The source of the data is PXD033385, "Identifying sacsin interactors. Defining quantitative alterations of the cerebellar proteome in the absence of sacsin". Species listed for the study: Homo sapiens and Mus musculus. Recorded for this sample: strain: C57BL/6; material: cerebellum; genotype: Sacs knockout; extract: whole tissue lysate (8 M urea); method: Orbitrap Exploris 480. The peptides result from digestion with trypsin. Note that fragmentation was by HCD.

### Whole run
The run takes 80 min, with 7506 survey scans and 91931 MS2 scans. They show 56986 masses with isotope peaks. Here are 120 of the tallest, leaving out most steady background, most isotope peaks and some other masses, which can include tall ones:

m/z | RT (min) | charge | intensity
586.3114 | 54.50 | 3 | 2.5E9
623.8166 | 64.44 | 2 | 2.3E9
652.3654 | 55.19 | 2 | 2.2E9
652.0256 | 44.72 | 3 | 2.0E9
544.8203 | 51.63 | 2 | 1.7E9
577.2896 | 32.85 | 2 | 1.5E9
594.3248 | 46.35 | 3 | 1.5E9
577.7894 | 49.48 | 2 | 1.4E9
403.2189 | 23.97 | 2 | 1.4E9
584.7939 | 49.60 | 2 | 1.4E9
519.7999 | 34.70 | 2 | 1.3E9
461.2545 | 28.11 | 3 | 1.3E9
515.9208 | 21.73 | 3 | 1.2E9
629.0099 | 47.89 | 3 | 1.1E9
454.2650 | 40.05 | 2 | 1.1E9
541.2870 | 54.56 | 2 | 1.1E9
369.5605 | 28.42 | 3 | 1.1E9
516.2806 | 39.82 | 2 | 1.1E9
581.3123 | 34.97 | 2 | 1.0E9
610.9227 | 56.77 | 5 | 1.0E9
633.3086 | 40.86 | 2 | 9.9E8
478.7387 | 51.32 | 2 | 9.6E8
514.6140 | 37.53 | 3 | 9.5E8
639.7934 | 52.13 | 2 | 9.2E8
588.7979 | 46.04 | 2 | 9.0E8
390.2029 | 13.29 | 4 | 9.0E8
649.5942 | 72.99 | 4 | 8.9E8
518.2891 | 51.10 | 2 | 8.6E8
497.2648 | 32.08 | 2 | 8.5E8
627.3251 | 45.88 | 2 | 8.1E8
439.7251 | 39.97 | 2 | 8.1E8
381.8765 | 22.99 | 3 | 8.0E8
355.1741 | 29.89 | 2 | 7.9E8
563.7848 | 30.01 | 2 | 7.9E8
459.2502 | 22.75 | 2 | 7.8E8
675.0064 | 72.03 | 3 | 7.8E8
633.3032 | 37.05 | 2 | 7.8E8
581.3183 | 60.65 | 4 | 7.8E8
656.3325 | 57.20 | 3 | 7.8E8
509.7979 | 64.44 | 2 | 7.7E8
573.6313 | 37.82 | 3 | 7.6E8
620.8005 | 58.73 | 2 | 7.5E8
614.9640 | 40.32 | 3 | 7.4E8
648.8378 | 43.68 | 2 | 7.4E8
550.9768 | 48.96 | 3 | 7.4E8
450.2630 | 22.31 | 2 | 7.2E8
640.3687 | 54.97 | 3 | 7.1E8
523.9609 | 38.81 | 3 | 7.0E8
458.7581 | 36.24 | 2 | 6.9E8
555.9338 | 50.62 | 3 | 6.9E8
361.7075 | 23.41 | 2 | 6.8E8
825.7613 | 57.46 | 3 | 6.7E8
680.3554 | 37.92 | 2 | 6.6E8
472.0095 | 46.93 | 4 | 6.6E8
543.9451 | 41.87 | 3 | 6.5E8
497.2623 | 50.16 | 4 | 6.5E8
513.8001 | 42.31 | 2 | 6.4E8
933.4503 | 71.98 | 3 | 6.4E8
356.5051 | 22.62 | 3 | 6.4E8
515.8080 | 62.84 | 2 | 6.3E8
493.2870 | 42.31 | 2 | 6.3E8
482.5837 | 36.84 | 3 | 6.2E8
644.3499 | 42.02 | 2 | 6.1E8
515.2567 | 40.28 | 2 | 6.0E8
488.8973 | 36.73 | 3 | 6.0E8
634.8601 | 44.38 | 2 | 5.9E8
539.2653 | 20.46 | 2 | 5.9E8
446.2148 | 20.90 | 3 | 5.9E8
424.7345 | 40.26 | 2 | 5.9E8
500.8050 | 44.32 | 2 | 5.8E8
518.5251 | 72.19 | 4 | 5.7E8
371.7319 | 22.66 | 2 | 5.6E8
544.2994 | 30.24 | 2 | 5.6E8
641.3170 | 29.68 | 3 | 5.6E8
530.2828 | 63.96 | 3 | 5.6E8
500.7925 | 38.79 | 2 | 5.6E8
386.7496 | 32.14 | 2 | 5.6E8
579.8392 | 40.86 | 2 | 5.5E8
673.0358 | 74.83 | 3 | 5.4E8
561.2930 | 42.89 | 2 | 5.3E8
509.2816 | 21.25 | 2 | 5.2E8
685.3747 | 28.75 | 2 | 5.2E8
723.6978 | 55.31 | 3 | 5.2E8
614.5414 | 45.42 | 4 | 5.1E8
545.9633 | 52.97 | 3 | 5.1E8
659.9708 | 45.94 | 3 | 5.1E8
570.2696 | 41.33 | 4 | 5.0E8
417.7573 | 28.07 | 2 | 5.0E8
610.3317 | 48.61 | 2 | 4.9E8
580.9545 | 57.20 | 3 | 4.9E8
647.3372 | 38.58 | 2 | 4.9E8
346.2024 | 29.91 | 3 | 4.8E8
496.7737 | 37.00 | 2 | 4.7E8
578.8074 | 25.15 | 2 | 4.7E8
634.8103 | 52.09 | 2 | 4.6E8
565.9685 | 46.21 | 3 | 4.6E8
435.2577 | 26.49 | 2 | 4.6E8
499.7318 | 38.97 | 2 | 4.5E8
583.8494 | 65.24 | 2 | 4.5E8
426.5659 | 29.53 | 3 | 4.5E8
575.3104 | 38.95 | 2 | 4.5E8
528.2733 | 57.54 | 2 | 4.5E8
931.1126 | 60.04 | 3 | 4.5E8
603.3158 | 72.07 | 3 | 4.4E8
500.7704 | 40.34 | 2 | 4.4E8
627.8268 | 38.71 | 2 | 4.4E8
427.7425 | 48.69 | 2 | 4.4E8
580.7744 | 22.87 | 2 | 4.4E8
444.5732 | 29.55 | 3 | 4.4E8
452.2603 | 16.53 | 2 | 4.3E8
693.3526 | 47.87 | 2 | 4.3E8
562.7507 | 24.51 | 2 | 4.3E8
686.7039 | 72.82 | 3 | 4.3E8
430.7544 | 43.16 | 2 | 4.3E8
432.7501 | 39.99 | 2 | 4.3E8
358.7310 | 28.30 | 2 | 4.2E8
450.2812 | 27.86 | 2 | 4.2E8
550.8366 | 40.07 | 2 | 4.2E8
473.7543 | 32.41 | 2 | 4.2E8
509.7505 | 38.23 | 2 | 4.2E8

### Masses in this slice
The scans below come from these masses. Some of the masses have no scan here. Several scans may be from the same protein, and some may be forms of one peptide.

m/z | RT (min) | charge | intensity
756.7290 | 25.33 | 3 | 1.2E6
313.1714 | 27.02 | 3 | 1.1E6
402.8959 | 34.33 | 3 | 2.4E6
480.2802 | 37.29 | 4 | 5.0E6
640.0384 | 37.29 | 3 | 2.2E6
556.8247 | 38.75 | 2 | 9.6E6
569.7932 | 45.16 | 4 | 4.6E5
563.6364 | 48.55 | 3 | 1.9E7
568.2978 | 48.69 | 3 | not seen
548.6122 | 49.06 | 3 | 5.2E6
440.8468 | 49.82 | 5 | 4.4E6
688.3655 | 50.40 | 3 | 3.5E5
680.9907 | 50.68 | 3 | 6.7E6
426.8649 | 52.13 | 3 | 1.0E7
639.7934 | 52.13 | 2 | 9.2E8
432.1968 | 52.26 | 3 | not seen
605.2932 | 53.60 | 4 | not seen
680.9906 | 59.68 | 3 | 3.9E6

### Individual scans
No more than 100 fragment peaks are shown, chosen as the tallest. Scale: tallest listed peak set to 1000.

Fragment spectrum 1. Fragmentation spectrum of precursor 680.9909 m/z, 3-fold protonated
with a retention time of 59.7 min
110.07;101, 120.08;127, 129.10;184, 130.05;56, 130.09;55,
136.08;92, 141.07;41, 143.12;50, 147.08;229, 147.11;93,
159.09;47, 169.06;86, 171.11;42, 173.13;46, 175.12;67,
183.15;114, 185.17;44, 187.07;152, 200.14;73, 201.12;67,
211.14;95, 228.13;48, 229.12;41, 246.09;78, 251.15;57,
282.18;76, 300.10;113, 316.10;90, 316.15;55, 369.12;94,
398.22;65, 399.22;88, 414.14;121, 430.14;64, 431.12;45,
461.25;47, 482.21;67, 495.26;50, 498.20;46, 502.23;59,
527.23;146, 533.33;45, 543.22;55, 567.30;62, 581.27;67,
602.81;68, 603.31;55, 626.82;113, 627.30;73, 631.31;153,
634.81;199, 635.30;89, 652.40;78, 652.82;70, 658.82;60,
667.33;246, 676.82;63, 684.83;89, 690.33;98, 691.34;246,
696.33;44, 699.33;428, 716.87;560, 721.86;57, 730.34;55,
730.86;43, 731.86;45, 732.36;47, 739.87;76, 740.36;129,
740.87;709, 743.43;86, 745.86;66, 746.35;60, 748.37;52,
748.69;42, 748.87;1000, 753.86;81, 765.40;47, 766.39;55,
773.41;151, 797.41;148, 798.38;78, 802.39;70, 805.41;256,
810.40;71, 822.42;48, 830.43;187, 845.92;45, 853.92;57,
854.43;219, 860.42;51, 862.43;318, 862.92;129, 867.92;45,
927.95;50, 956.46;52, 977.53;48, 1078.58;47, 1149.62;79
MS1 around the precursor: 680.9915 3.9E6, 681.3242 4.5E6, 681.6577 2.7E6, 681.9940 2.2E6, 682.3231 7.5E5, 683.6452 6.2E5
Candidate sequences:
* EGMNIVEAM(ox)ERFGSRNGK (0.95)
Protein: Peptidyl-prolyl cis-trans isomerase A (Ppia, P17742)
Peak labels:
748.87	y13^2
716.87	y13-CH4SO^2
699.33	y12^2
862.43	y15^2
805.41	y14^2
667.33	y12-CH4SO^2
634.81	y11^2
830.43	y15-CH4SO^2
129.10	y1-H2O
187.07	b2
773.41	y14-CH4SO^2
527.23	b5-H2O
740.36	y13-NH3^2
120.08	immonium F
414.14	b4-H2O
300.10	b3-H2O
690.33	y12-H2O^2
147.11	y1
169.06	b2-H2O
739.87	y13-H2O^2
602.81	y11-CH4SO^2
853.92	y15-NH3^2
130.09	y1-NH3
956.46	y17^2
748.37	y7-NH3
927.95	y16^2
461.25	y8^2
765.40	y7

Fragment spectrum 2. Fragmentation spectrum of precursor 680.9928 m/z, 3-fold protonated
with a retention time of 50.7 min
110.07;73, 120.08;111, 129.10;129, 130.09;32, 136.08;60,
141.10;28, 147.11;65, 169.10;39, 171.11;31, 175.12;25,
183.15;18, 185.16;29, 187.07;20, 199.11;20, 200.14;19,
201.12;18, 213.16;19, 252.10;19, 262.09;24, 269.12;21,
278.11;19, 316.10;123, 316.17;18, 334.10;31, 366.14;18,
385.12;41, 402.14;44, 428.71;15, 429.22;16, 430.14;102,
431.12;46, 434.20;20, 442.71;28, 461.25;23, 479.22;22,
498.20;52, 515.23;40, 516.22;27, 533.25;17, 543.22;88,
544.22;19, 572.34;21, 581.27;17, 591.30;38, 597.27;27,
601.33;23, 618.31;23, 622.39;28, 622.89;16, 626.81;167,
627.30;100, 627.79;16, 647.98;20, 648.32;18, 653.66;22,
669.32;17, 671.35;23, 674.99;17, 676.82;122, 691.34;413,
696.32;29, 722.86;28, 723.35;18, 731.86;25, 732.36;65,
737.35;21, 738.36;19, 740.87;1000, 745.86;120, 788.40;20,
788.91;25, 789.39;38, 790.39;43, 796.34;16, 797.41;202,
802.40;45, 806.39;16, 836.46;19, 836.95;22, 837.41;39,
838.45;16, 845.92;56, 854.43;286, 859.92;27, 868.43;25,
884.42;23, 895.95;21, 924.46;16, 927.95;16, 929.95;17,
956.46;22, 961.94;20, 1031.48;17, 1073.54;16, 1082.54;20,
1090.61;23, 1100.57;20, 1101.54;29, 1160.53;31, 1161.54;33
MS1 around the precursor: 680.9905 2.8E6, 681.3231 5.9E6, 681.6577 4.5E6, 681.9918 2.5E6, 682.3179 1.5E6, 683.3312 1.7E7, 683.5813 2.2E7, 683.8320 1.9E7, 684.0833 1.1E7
Same precursor as scan 1, but 9 min earlier. A modification may sit on another residue here, which would move the fragments between the two sites. The peaks in common include that scan's b2, y1, y8^2, y16^2 and y17^2.
Candidate sequences:
* EGM(ox)NIVEAMERFGSRNGK (0.99)
Protein: Peptidyl-prolyl cis-trans isomerase A (Ppia, P17742)
Peak labels:
740.87	y13^2
691.34	y12^2
854.43	y15^2
797.41	y14^2
626.81	y11^2
129.10	y1-H2O
316.10	b3-H2O
120.08	immonium F
430.14	b4-H2O
543.22	b5-H2O
732.36	y13-NH3^2
147.11	y1
845.92	y15-NH3^2
431.12	b4-NH3
591.30	y10^2
130.09	y1-NH3
334.10	b3
185.16	int. IV-CO
731.86	y13-H2O^2
788.91	y14-H2O^2 13C
262.09	int. M(ox)N
461.25	y8^2
618.31	y11-NH3^2
956.46	y17^2
895.95	y16-CH4SO^2
788.40	y14-H2O^2
187.07	b2
213.16	int. IV
674.99	p-H2O^3
927.95	y16^2
924.46	y17-CH4SO^2

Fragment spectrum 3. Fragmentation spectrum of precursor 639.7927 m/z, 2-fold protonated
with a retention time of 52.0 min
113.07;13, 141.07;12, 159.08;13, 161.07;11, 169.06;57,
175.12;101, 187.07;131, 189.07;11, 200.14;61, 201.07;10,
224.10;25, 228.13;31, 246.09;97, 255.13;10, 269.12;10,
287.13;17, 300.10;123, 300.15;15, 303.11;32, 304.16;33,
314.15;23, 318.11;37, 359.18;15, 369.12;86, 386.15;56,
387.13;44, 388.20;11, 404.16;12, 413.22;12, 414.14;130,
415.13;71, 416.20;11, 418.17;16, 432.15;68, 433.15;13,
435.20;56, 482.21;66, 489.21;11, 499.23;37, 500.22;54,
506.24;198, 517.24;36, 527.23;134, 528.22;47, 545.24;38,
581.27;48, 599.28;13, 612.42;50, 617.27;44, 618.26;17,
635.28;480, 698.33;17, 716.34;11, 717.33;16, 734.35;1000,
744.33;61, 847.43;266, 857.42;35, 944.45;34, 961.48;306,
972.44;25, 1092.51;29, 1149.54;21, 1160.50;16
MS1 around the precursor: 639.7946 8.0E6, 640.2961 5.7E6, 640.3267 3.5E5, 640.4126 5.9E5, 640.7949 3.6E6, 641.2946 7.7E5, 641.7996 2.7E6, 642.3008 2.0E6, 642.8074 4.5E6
Candidate sequences:
* EGMNIVEAMER (0.99)
Protein: Peptidyl-prolyl cis-trans isomerase A (Ppia, P17742)
Peak labels:
734.35	y6
635.28	y5
961.48	y8
847.43	y7
506.24	y4
527.23	b5-H2O
187.07	b2
414.14	b4-H2O
300.10	b3-H2O
175.12	y1
246.09	int. MN
415.13	b4-NH3
432.15	b4
200.14	int. NI-CO
169.06	b2-H2O
435.20	y3
617.27	y5-H2O
545.24	b5
318.11	b3
517.24	a5
944.45	y8-NH3
304.16	y2
303.11	int. GMN
228.13	int. NI
1092.51	y9
1149.54	y10
287.13	y2-NH3
418.17	y3-NH3
717.33	y6-NH3
300.15	int. VEA
159.08	a2
404.16	a4
489.21	y4-NH3
161.07	int. GM-CO
716.34	y6-H2O
189.07	int. GM
416.20	int. GMNI

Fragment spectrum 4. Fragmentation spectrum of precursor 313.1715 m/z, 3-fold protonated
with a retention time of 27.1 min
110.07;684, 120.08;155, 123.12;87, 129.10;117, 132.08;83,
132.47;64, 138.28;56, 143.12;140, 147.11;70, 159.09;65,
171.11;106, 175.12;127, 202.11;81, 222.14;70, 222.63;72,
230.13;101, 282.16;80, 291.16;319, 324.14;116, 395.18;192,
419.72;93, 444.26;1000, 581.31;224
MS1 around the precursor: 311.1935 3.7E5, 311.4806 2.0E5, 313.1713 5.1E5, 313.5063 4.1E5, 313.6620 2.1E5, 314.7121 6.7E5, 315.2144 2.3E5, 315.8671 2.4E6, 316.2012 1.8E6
Candidate sequences:
* VAWHPTAR (0.99)
Protein: Coronin-1C (Coro1c, Q9WUM4)
Peak labels:
444.26	y4
110.07	immonium H
291.16	y5^2
581.31	y5
395.18	int. AWH
143.12	a2
175.12	y1
324.14	int. WH
171.11	b2
419.72	y7^2
282.16	y5-H2O^2
222.63	y4^2
159.09	immonium W

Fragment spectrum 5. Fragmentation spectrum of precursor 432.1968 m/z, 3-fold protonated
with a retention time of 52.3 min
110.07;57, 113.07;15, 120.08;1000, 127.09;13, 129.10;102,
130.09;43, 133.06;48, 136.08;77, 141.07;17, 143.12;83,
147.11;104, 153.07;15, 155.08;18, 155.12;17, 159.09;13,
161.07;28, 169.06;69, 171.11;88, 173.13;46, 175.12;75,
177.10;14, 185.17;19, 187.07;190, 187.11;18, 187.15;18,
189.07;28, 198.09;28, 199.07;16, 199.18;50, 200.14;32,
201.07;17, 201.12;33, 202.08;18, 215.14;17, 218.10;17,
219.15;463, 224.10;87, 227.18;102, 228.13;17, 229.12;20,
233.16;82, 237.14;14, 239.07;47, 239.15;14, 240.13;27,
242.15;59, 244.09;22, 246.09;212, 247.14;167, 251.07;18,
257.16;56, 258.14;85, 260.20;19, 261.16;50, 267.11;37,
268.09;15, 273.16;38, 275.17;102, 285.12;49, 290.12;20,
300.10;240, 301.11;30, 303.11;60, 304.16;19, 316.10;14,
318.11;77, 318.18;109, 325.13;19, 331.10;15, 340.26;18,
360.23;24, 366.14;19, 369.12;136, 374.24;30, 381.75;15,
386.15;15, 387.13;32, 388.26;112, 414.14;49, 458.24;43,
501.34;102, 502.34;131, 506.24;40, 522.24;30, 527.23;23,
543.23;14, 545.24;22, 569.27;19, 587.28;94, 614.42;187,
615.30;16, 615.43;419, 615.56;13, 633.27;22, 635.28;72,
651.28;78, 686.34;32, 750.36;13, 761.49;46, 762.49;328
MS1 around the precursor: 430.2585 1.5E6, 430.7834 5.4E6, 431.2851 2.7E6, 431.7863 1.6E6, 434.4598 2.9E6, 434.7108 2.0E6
Compared with scan 3, the neutral mass is about 16.00 Da heavier. Recurring here: that scan's b2, b3, b5, y1 and y2. Shifted by that mass: that scan's y4 to 522.24, y5 to 651.28.
Candidate sequences:
* EGMNIVEAM(ox)ER (0.90)
Protein: Peptidyl-prolyl cis-trans isomerase A (Ppia, P17742)
Peak labels:
300.10	b3-H2O
187.07	b2
587.28	y5-CH4SO
651.28	y5
318.11	b3
175.12	y1
169.06	b2-H2O
414.14	b4-H2O
458.24	y4-CH4SO
686.34	y6-CH4SO
522.24	y4
527.23	b5-H2O
545.24	b5
633.27	y5-H2O
290.12	a3
304.16	y2

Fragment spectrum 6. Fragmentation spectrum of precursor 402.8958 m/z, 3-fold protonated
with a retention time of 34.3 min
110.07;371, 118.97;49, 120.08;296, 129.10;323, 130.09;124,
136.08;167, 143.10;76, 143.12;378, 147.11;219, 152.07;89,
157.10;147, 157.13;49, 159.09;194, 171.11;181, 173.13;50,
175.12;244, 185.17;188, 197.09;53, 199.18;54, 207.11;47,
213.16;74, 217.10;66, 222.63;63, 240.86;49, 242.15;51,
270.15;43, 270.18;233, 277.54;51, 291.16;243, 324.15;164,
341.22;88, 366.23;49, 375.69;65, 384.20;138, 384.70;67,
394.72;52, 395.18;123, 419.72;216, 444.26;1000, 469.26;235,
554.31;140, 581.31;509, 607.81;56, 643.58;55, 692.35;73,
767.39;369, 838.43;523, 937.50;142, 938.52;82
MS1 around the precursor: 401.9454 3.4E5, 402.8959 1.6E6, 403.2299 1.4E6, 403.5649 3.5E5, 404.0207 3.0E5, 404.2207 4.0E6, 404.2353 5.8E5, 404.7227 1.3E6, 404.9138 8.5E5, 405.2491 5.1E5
Against scan 4, this peptide measures about 269.17 Da heavier. Shared peaks include that scan's y1, y4, y4^2, y5, y5^2 and y7^2.
Candidate sequences:
* VGIVAWHPTAR (0.99)
Protein: Coronin-1C (Coro1c, Q9WUM4)
Peak labels:
444.26	y4
838.43	y7
581.31	y5
143.12	int. GI-CO
110.07	immonium H
767.39	y6
129.10	a2
175.12	y1
291.16	y5^2
469.26	y8^2
270.18	b3
419.72	y7^2
159.09	immonium W
185.17	int. IV-CO
171.11	int. GI
324.15	int. WH
157.10	b2
937.50	y8
554.31	y10^2
384.20	y6^2
395.18	int. AWH
341.22	int. GIVA
213.16	int. IV
375.69	y6-NH3^2
222.63	y4^2
270.15	int. PTA

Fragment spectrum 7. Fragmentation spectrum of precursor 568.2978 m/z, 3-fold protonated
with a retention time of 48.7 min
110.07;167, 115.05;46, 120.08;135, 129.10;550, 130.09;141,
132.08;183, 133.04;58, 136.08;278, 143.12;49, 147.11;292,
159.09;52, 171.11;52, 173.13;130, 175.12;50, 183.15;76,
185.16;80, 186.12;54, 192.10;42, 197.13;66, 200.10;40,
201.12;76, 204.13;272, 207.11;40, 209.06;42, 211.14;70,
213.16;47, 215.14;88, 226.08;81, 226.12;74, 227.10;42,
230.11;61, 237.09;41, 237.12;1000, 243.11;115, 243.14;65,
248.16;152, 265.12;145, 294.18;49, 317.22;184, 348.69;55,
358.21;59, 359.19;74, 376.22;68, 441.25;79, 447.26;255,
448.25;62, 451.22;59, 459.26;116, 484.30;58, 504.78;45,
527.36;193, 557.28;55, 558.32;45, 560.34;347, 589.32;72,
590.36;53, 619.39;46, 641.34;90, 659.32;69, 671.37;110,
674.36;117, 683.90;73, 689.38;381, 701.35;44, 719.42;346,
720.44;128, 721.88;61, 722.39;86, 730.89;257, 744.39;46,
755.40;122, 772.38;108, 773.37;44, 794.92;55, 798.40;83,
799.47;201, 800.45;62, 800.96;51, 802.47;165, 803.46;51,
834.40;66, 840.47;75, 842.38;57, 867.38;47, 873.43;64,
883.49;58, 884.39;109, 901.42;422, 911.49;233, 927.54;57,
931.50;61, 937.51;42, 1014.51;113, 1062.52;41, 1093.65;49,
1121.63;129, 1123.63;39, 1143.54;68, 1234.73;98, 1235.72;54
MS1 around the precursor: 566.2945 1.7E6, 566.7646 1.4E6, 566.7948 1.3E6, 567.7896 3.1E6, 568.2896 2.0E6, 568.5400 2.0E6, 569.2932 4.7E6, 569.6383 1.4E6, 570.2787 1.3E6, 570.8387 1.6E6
Candidate sequences:
* NQLREMELELAQTK (0.99)
Protein: Rab GTPase-activating protein 1 (Rabgap1, A2AWA9)
Peak labels:
129.10	y1-H2O
901.42	b7
689.38	y6
560.34	y5
147.11	y1
730.89	y12^2
447.26	y4
802.47	y7
248.16	y2
130.09	y1-NH3
674.36	y11^2
243.11	b2
1014.51	b8
671.37	y6-H2O
884.39	b7-NH3
772.38	b6
641.34	b5
722.39	y12-H2O^2 13C
226.08	b2-NH3
359.19	y3-NH3
1143.54	b9
376.22	y3
873.43	a7
721.88	y12-H2O^2
931.50	y8
451.22	b7^2
358.21	y3-H2O
794.92	y13^2

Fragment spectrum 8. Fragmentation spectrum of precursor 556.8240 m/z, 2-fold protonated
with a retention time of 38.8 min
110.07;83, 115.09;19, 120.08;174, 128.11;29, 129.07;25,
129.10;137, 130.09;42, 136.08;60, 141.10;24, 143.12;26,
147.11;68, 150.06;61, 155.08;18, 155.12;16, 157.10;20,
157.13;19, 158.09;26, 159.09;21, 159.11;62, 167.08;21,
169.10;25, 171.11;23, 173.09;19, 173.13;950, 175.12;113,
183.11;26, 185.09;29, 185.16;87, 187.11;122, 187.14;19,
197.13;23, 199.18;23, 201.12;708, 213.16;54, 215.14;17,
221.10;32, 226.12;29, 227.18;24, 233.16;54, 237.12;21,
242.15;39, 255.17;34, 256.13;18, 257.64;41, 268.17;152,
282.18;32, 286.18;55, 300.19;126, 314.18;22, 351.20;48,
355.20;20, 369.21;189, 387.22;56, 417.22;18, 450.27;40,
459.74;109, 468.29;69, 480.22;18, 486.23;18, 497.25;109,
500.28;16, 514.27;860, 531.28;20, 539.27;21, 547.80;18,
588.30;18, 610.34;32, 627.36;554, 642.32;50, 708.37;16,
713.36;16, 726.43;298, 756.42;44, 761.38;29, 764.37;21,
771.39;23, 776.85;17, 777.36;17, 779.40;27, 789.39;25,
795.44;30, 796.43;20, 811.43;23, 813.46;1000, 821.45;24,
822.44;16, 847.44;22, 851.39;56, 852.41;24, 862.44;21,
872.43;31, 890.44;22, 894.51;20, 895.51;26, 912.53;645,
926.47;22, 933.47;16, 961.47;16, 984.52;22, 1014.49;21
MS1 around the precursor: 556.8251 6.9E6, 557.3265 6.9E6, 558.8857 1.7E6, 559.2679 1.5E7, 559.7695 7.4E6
Candidate sequences:
* SIVSVLPQNR (0.99)
Protein: Secernin-1 (Scrn1, Q9CZC8)
Peak labels:
813.46	y7
173.13	a2
514.27	y4
201.12	b2
912.53	y8
627.36	y5
726.43	y6
369.21	b4-H2O
268.17	int. VSV-H2O
300.19	b3
187.11	int. VS
175.12	y1
497.25	y4-NH3
185.16	int. IV-CO
468.29	b5-H2O
159.11	int. VS-CO
387.22	b4
286.18	int. VSV
213.16	int. IV
610.34	y5-NH3
282.18	b3-H2O
795.44	y7-H2O
226.12	int. PQ
183.11	b2-H2O
158.09	y1-NH3
169.10	int. VS-H2O
314.18	y5^2
796.43	y7-NH3
894.51	y8-H2O
417.22	y3

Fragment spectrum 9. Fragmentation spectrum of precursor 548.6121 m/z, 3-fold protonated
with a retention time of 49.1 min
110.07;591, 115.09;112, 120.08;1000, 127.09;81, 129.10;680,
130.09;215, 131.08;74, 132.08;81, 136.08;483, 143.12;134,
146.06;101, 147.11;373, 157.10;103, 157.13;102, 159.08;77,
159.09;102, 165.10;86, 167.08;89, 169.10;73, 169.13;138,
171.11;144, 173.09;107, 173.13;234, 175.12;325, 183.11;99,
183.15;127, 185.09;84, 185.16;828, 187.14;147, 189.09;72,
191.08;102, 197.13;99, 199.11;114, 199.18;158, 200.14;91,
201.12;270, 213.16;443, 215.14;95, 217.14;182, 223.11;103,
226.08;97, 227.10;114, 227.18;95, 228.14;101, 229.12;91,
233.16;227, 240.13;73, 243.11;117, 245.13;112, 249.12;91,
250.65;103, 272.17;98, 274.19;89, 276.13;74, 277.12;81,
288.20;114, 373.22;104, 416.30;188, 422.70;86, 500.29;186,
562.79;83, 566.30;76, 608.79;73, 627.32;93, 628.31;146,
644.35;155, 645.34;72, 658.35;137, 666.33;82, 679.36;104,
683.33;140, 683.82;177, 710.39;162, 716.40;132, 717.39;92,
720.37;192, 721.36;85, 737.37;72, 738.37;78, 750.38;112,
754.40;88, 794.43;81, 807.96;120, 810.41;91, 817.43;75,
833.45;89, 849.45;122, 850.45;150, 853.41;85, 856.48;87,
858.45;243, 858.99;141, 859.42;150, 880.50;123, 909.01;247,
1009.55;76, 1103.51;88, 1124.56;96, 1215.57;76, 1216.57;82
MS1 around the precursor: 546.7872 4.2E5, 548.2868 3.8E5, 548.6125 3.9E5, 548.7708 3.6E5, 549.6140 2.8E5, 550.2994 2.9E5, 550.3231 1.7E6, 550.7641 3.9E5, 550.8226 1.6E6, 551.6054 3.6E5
Candidate sequences:
* IFQMDEGLSHITPR (0.99)
Protein: Ubiquitin carboxyl-terminal hydrolase 4 (Usp4, P35123)
Peak labels:
120.08	immonium F
110.07	immonium H
175.12	y1
233.16	a2
683.82	y12-NH3^2
710.39	y6
628.31	y11^2
683.33	y12-H2O^2
880.50	y8
373.22	y3
272.17	y2
1124.56	y10
562.79	y10^2
1009.55	y9

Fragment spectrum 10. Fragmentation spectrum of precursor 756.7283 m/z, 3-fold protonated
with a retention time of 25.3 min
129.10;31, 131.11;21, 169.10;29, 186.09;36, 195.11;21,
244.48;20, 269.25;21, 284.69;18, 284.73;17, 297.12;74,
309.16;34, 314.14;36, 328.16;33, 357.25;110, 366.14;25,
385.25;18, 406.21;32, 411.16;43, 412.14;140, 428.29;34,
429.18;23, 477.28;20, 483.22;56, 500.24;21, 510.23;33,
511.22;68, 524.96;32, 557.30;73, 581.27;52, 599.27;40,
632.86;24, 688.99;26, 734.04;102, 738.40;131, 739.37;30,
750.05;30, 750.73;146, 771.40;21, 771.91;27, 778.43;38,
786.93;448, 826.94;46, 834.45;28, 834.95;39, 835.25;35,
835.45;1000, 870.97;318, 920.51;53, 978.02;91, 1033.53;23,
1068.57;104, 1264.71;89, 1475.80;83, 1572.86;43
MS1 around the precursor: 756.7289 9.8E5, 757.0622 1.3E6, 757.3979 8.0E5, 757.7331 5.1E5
Candidate sequences:
* QGQDVAPPPNPVPQRTSPTGPK (0.90)
Protein: Microtubule-associated protein RP/EB family member 3 (Mapre3, D3Z6G3)
Peak labels:
835.45	y16^2
786.93	y15^2
870.97	y17^2
750.73	p-H2O^3
412.14	b4-NH3
738.40	y14^2
1068.57	y10
978.02	y19^2
1264.71	y12
1475.80	y14
297.12	b3-NH3
511.22	b5-NH3
920.51	y18^2
581.27	b6-H2O
826.94	y16-NH3^2
1572.86	y15
411.16	b4-H2O
599.27	b6
186.09	b2
314.14	b3
309.16	int. PPN
510.23	b5-H2O
406.21	int. PPPN
129.10	y1-H2O
169.10	int. AP
632.86	y12^2
429.18	b4
1033.53	y20-NH3^2
195.11	int. PP

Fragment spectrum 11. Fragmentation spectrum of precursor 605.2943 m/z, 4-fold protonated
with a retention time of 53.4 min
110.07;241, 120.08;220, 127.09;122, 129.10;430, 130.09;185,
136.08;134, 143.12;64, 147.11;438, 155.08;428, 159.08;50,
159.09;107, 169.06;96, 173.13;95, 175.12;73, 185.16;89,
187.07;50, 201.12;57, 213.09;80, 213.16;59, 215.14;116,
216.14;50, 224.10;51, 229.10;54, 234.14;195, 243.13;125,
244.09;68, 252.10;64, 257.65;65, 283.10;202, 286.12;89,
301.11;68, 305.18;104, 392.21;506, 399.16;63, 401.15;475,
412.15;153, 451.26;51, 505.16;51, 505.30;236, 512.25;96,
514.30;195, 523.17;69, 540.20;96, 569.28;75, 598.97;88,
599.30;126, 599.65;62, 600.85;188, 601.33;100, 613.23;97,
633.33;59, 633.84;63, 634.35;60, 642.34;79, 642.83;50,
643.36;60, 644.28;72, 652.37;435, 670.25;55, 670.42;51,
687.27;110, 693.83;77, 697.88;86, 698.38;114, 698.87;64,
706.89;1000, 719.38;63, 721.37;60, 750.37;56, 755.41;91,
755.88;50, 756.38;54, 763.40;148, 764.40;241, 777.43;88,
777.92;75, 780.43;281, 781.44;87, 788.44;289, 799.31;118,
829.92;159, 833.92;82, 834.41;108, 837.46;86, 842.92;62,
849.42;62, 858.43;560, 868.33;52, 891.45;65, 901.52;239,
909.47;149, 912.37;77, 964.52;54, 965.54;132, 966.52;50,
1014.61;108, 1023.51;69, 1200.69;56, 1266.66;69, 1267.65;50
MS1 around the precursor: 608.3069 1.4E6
Candidate sequences: no confident match

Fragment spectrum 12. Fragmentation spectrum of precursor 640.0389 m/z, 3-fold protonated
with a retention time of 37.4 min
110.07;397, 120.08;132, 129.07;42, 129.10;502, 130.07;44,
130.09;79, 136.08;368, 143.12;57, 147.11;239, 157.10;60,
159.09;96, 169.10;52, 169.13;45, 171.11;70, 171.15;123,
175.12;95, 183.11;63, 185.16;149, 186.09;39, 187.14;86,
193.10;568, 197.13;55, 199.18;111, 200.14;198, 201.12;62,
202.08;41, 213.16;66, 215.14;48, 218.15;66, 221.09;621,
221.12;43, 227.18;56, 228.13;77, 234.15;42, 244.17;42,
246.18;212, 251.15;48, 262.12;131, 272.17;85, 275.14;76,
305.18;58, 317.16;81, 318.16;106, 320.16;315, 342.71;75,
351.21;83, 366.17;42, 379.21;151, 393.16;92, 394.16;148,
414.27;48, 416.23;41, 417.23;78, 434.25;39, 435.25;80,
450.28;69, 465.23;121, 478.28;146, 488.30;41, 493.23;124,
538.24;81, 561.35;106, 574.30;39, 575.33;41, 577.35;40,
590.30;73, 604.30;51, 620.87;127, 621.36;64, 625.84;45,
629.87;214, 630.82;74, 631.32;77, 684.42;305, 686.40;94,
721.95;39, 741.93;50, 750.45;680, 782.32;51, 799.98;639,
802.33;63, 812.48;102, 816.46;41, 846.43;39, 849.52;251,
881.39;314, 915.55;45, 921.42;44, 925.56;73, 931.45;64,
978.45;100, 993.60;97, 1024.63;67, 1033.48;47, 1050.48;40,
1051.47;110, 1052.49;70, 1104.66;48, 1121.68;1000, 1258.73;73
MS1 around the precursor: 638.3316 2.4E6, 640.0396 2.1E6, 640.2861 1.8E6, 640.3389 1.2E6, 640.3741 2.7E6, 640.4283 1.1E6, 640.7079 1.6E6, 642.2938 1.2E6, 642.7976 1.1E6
Candidate sequences:
* GYVVGAIHPVIQPVGQRK (0.99)
Protein: Raftlin-2 (Rftn2, Q8CHX7)
Peak labels:
1121.68	y10
750.45	y14^2
799.98	y15^2
221.09	b2
193.10	a2
129.10	y1-H2O
110.07	immonium H
136.08	immonium Y
320.16	b3
684.42	y6
849.52	y16^2
147.11	y1
629.87	y11^2
379.21	int. GAIH
185.16	int. VI-CO
561.35	y10^2
812.48	y7
686.40	y12^2
130.09	y1-NH3
228.13	int. VGA
342.71	y6^2
1258.73	y11
925.56	y8
1024.63	y9
213.16	int. VI
621.36	y11-NH3^2
157.10	int. VG
197.13	int. PV
741.93	y14-NH3^2
1104.66	y10-NH3
251.15	int. IH
169.13	int. PV-CO
129.07	int. GA
488.30	y4
186.09	int. GQ
721.95	y13^2

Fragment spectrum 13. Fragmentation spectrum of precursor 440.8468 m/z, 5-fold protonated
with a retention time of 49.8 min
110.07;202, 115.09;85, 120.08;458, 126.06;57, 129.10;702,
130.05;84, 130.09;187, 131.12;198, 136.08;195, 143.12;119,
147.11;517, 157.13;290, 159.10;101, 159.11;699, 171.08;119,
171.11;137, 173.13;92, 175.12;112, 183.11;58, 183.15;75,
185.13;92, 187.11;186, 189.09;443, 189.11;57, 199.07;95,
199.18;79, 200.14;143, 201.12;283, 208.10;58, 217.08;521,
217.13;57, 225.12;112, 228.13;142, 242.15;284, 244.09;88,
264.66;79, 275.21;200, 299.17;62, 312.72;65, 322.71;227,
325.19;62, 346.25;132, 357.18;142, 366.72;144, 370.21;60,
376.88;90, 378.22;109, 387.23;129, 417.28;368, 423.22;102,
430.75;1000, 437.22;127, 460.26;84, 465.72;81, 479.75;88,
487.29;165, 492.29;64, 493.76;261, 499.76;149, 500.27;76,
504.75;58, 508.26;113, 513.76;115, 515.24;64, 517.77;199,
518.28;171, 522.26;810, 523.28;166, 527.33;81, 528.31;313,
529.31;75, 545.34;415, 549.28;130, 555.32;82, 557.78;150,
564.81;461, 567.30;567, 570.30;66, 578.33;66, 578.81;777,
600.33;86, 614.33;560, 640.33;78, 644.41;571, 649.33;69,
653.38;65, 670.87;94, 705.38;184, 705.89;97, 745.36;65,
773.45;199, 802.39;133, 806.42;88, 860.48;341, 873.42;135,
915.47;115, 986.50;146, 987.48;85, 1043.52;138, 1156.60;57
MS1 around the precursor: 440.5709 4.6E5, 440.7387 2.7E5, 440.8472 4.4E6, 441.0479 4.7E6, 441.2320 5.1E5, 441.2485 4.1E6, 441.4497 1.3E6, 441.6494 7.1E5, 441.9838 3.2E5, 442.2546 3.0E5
Candidate sequences:
* IQDLEHHLGLALSEVQAAKK (0.99)
Protein: Rab GTPase-activating protein 1 (Rabgap1, A2AWA9)
Peak labels:
430.75	y8^2
522.26	b9^2
578.81	b10^2
129.10	y1-H2O
644.41	y6
614.33	b11^2
217.08	int. SE
147.11	y1
189.09	int. SE-CO
545.34	y5
417.28	y4
860.48	y8
528.31	y5-NH3
157.13	int. LA-CO
242.15	b2
201.12	int. LS
493.76	b8^2
322.71	y6^2
110.07	immonium H
275.21	y2
773.45	y7
130.09	y1-NH3
705.38	b13-H2O^2
487.29	y9^2
986.50	b8
200.14	int. AK
357.18	b3
228.13	int. VQ
1043.52	b9
171.11	int. LG
873.42	b7
346.25	y3
387.23	y7^2
437.22	b7^2
143.12	int. LG-CO
225.12	b2-NH3
378.22	y7-H2O^2
199.07	int. SE-H2O
670.87	b12^2
185.13	int. LA
173.13	int. LS-CO
244.09	int. QD
264.66	y5-NH3^2
570.30	b10-NH3^2
325.19	y9^3
299.17	int. VQA
370.21	int. VQAA
183.11	int. LS-H2O
1156.60	b10

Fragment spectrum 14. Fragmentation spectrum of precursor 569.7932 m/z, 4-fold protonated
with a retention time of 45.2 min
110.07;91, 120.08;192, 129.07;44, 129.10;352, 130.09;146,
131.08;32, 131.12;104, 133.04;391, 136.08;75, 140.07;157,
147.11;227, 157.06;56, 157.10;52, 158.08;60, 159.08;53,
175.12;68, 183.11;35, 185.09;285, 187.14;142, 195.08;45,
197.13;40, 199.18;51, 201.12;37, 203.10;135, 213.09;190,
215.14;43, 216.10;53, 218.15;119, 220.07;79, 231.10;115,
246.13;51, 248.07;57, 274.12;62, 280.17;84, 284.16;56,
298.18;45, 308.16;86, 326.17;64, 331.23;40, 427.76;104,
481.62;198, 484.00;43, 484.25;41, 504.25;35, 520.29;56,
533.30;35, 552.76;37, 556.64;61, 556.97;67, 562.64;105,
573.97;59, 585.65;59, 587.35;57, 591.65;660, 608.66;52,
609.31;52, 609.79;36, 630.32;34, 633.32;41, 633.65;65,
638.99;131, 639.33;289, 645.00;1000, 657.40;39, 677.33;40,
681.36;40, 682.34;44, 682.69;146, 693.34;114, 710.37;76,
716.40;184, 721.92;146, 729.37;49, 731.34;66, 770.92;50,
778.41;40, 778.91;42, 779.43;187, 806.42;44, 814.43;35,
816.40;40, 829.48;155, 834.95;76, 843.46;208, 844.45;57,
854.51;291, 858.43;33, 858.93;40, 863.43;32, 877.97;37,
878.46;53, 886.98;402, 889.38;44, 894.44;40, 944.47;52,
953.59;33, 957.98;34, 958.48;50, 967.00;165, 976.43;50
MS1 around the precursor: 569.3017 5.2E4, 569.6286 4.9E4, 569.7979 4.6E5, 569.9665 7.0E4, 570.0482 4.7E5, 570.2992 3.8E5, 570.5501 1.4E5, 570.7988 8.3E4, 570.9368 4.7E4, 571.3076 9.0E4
Candidate sequences:
* ETIC(cam)SQDERISKLEQQLAK (0.99)
Protein: Coronin-1C (Coro1c, Q9WUM4)
Peak labels:
645.00	y16^3
591.65	y15^3
886.98	y15^2
133.04	immonium C(cam)
129.10	y1-H2O
147.11	y1
843.46	y14^2
481.62	y12^3
213.09	b2-H2O
779.43	y13^2
716.40	y6
967.00	y16^2
829.48	y7
682.69	y17^3
130.09	y1-NH3
721.92	y12^2
187.14	int. TI-CO
203.10	a2
218.15	y2
231.10	b2
562.64	y14^3
220.07	int. C(cam)S-CO
834.95	y14-NH3^2
326.17	b3-H2O
274.12	int. IC(cam)
248.07	int. C(cam)S
587.35	y5
216.10	int. SQ
878.46	y15-NH3^2
246.13	int. IC(cam)-CO
770.92	y13-NH3^2
958.48	y16-NH3^2
484.00	y16^4
215.14	int. TI
484.25	y16^4 13C
331.23	y3
197.13	int. TI-H2O
657.40	y11^2
877.97	y15-H2O^2
201.12	y2-NH3
957.98	y16-H2O^2

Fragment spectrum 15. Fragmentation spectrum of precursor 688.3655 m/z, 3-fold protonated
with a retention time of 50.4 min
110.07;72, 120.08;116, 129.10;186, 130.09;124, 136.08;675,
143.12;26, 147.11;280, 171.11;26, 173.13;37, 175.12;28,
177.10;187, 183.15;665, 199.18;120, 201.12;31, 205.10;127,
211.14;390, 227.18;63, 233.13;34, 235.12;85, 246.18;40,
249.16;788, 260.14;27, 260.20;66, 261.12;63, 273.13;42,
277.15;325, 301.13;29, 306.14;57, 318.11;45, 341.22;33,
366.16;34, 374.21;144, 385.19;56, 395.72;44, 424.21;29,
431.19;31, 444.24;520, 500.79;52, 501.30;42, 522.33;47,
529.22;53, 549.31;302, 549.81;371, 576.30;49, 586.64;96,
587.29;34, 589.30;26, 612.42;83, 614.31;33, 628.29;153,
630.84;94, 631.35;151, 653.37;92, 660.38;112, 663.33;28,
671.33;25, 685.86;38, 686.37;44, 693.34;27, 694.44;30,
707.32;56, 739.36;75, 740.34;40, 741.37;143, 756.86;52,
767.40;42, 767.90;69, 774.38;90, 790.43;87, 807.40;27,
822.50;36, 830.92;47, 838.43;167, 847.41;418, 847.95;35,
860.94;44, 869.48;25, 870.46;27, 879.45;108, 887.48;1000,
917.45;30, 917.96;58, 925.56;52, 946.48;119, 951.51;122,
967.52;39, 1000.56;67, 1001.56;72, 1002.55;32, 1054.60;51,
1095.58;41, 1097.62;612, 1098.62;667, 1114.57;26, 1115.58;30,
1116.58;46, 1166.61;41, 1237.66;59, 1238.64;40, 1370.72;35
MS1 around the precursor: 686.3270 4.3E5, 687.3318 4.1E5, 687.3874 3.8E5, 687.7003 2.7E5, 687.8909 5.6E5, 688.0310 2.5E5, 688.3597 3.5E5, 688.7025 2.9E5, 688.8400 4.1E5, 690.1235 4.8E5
Candidate sequences:
* LLNWYGC(cam)VEGQQPIVRK selected as M+3 (0.65)
Protein: Ubiquitin carboxyl-terminal hydrolase 4 (Usp4, P35123), if the peptide is right
Peak labels:
136.08	immonium Y
147.11	y1
129.10	y1-H2O
130.09	y1-NH3
199.18	a2
612.42	y5
767.90	y13^2 13C
227.18	b2
917.96	y15^2 13C
925.56	y8
1054.60	y9
686.37	y12^2 13C
767.40	y13^2
685.86	y12^2
1370.72	y12
341.22	b3
917.45	y15^2

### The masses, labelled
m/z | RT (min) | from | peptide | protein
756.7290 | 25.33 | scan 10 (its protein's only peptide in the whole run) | QGQDVAPPPNPVPQRTSPTGPK | Mapre3 (rests on one peptide)
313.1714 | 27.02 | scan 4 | VAWHPTAR | Coro1c
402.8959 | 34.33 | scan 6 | VGIVAWHPTAR | Coro1c
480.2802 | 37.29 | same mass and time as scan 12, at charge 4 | GYVVGAIHPVIQPVGQRK | Rftn2
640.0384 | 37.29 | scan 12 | GYVVGAIHPVIQPVGQRK | Rftn2
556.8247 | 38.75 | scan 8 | SIVSVLPQNR | Scrn1
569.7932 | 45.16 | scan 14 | ETIC(cam)SQDERISKLEQQLAK | Coro1c
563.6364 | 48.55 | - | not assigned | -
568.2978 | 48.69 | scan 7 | NQLREMELELAQTK | Rabgap1
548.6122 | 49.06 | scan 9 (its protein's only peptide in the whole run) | IFQMDEGLSHITPR | Usp4 (rests on one peptide)
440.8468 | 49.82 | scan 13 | IQDLEHHLGLALSEVQAAKK | Rabgap1
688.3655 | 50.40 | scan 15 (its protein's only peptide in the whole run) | LLNWYGC(cam)VEGQQPIVRK selected as M+3 (uncertain) | Usp4, if the peptide is right (rests on one peptide)
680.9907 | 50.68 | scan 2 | EGM(ox)NIVEAMERFGSRNGK | Ppia
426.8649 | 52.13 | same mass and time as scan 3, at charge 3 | EGMNIVEAMER | Ppia
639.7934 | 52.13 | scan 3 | EGMNIVEAMER | Ppia
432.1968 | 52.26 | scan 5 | EGMNIVEAM(ox)ER | Ppia
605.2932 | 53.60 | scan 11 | not assigned | -
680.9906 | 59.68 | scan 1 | EGMNIVEAM(ox)ERFGSRNGK | Ppia

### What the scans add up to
- Scans 1, 2, 3 and 5: 2 peptides of Peptidyl-prolyl cis-trans isomerase A (Ppia, P17742). These scans cover residues 134-151 of its 164 residues.
- Scans 4, 6 and 14: 3 peptides of Coronin-1C (Coro1c, Q9WUM4). These scans cover residues 133-143 and 453-471 of its 474 residues.
- Scans 7 and 13: 2 peptides of Rab GTPase-activating protein 1 (Rabgap1, A2AWA9). These scans cover residues 1000-1013 and 1023-1042 of its 1064 residues.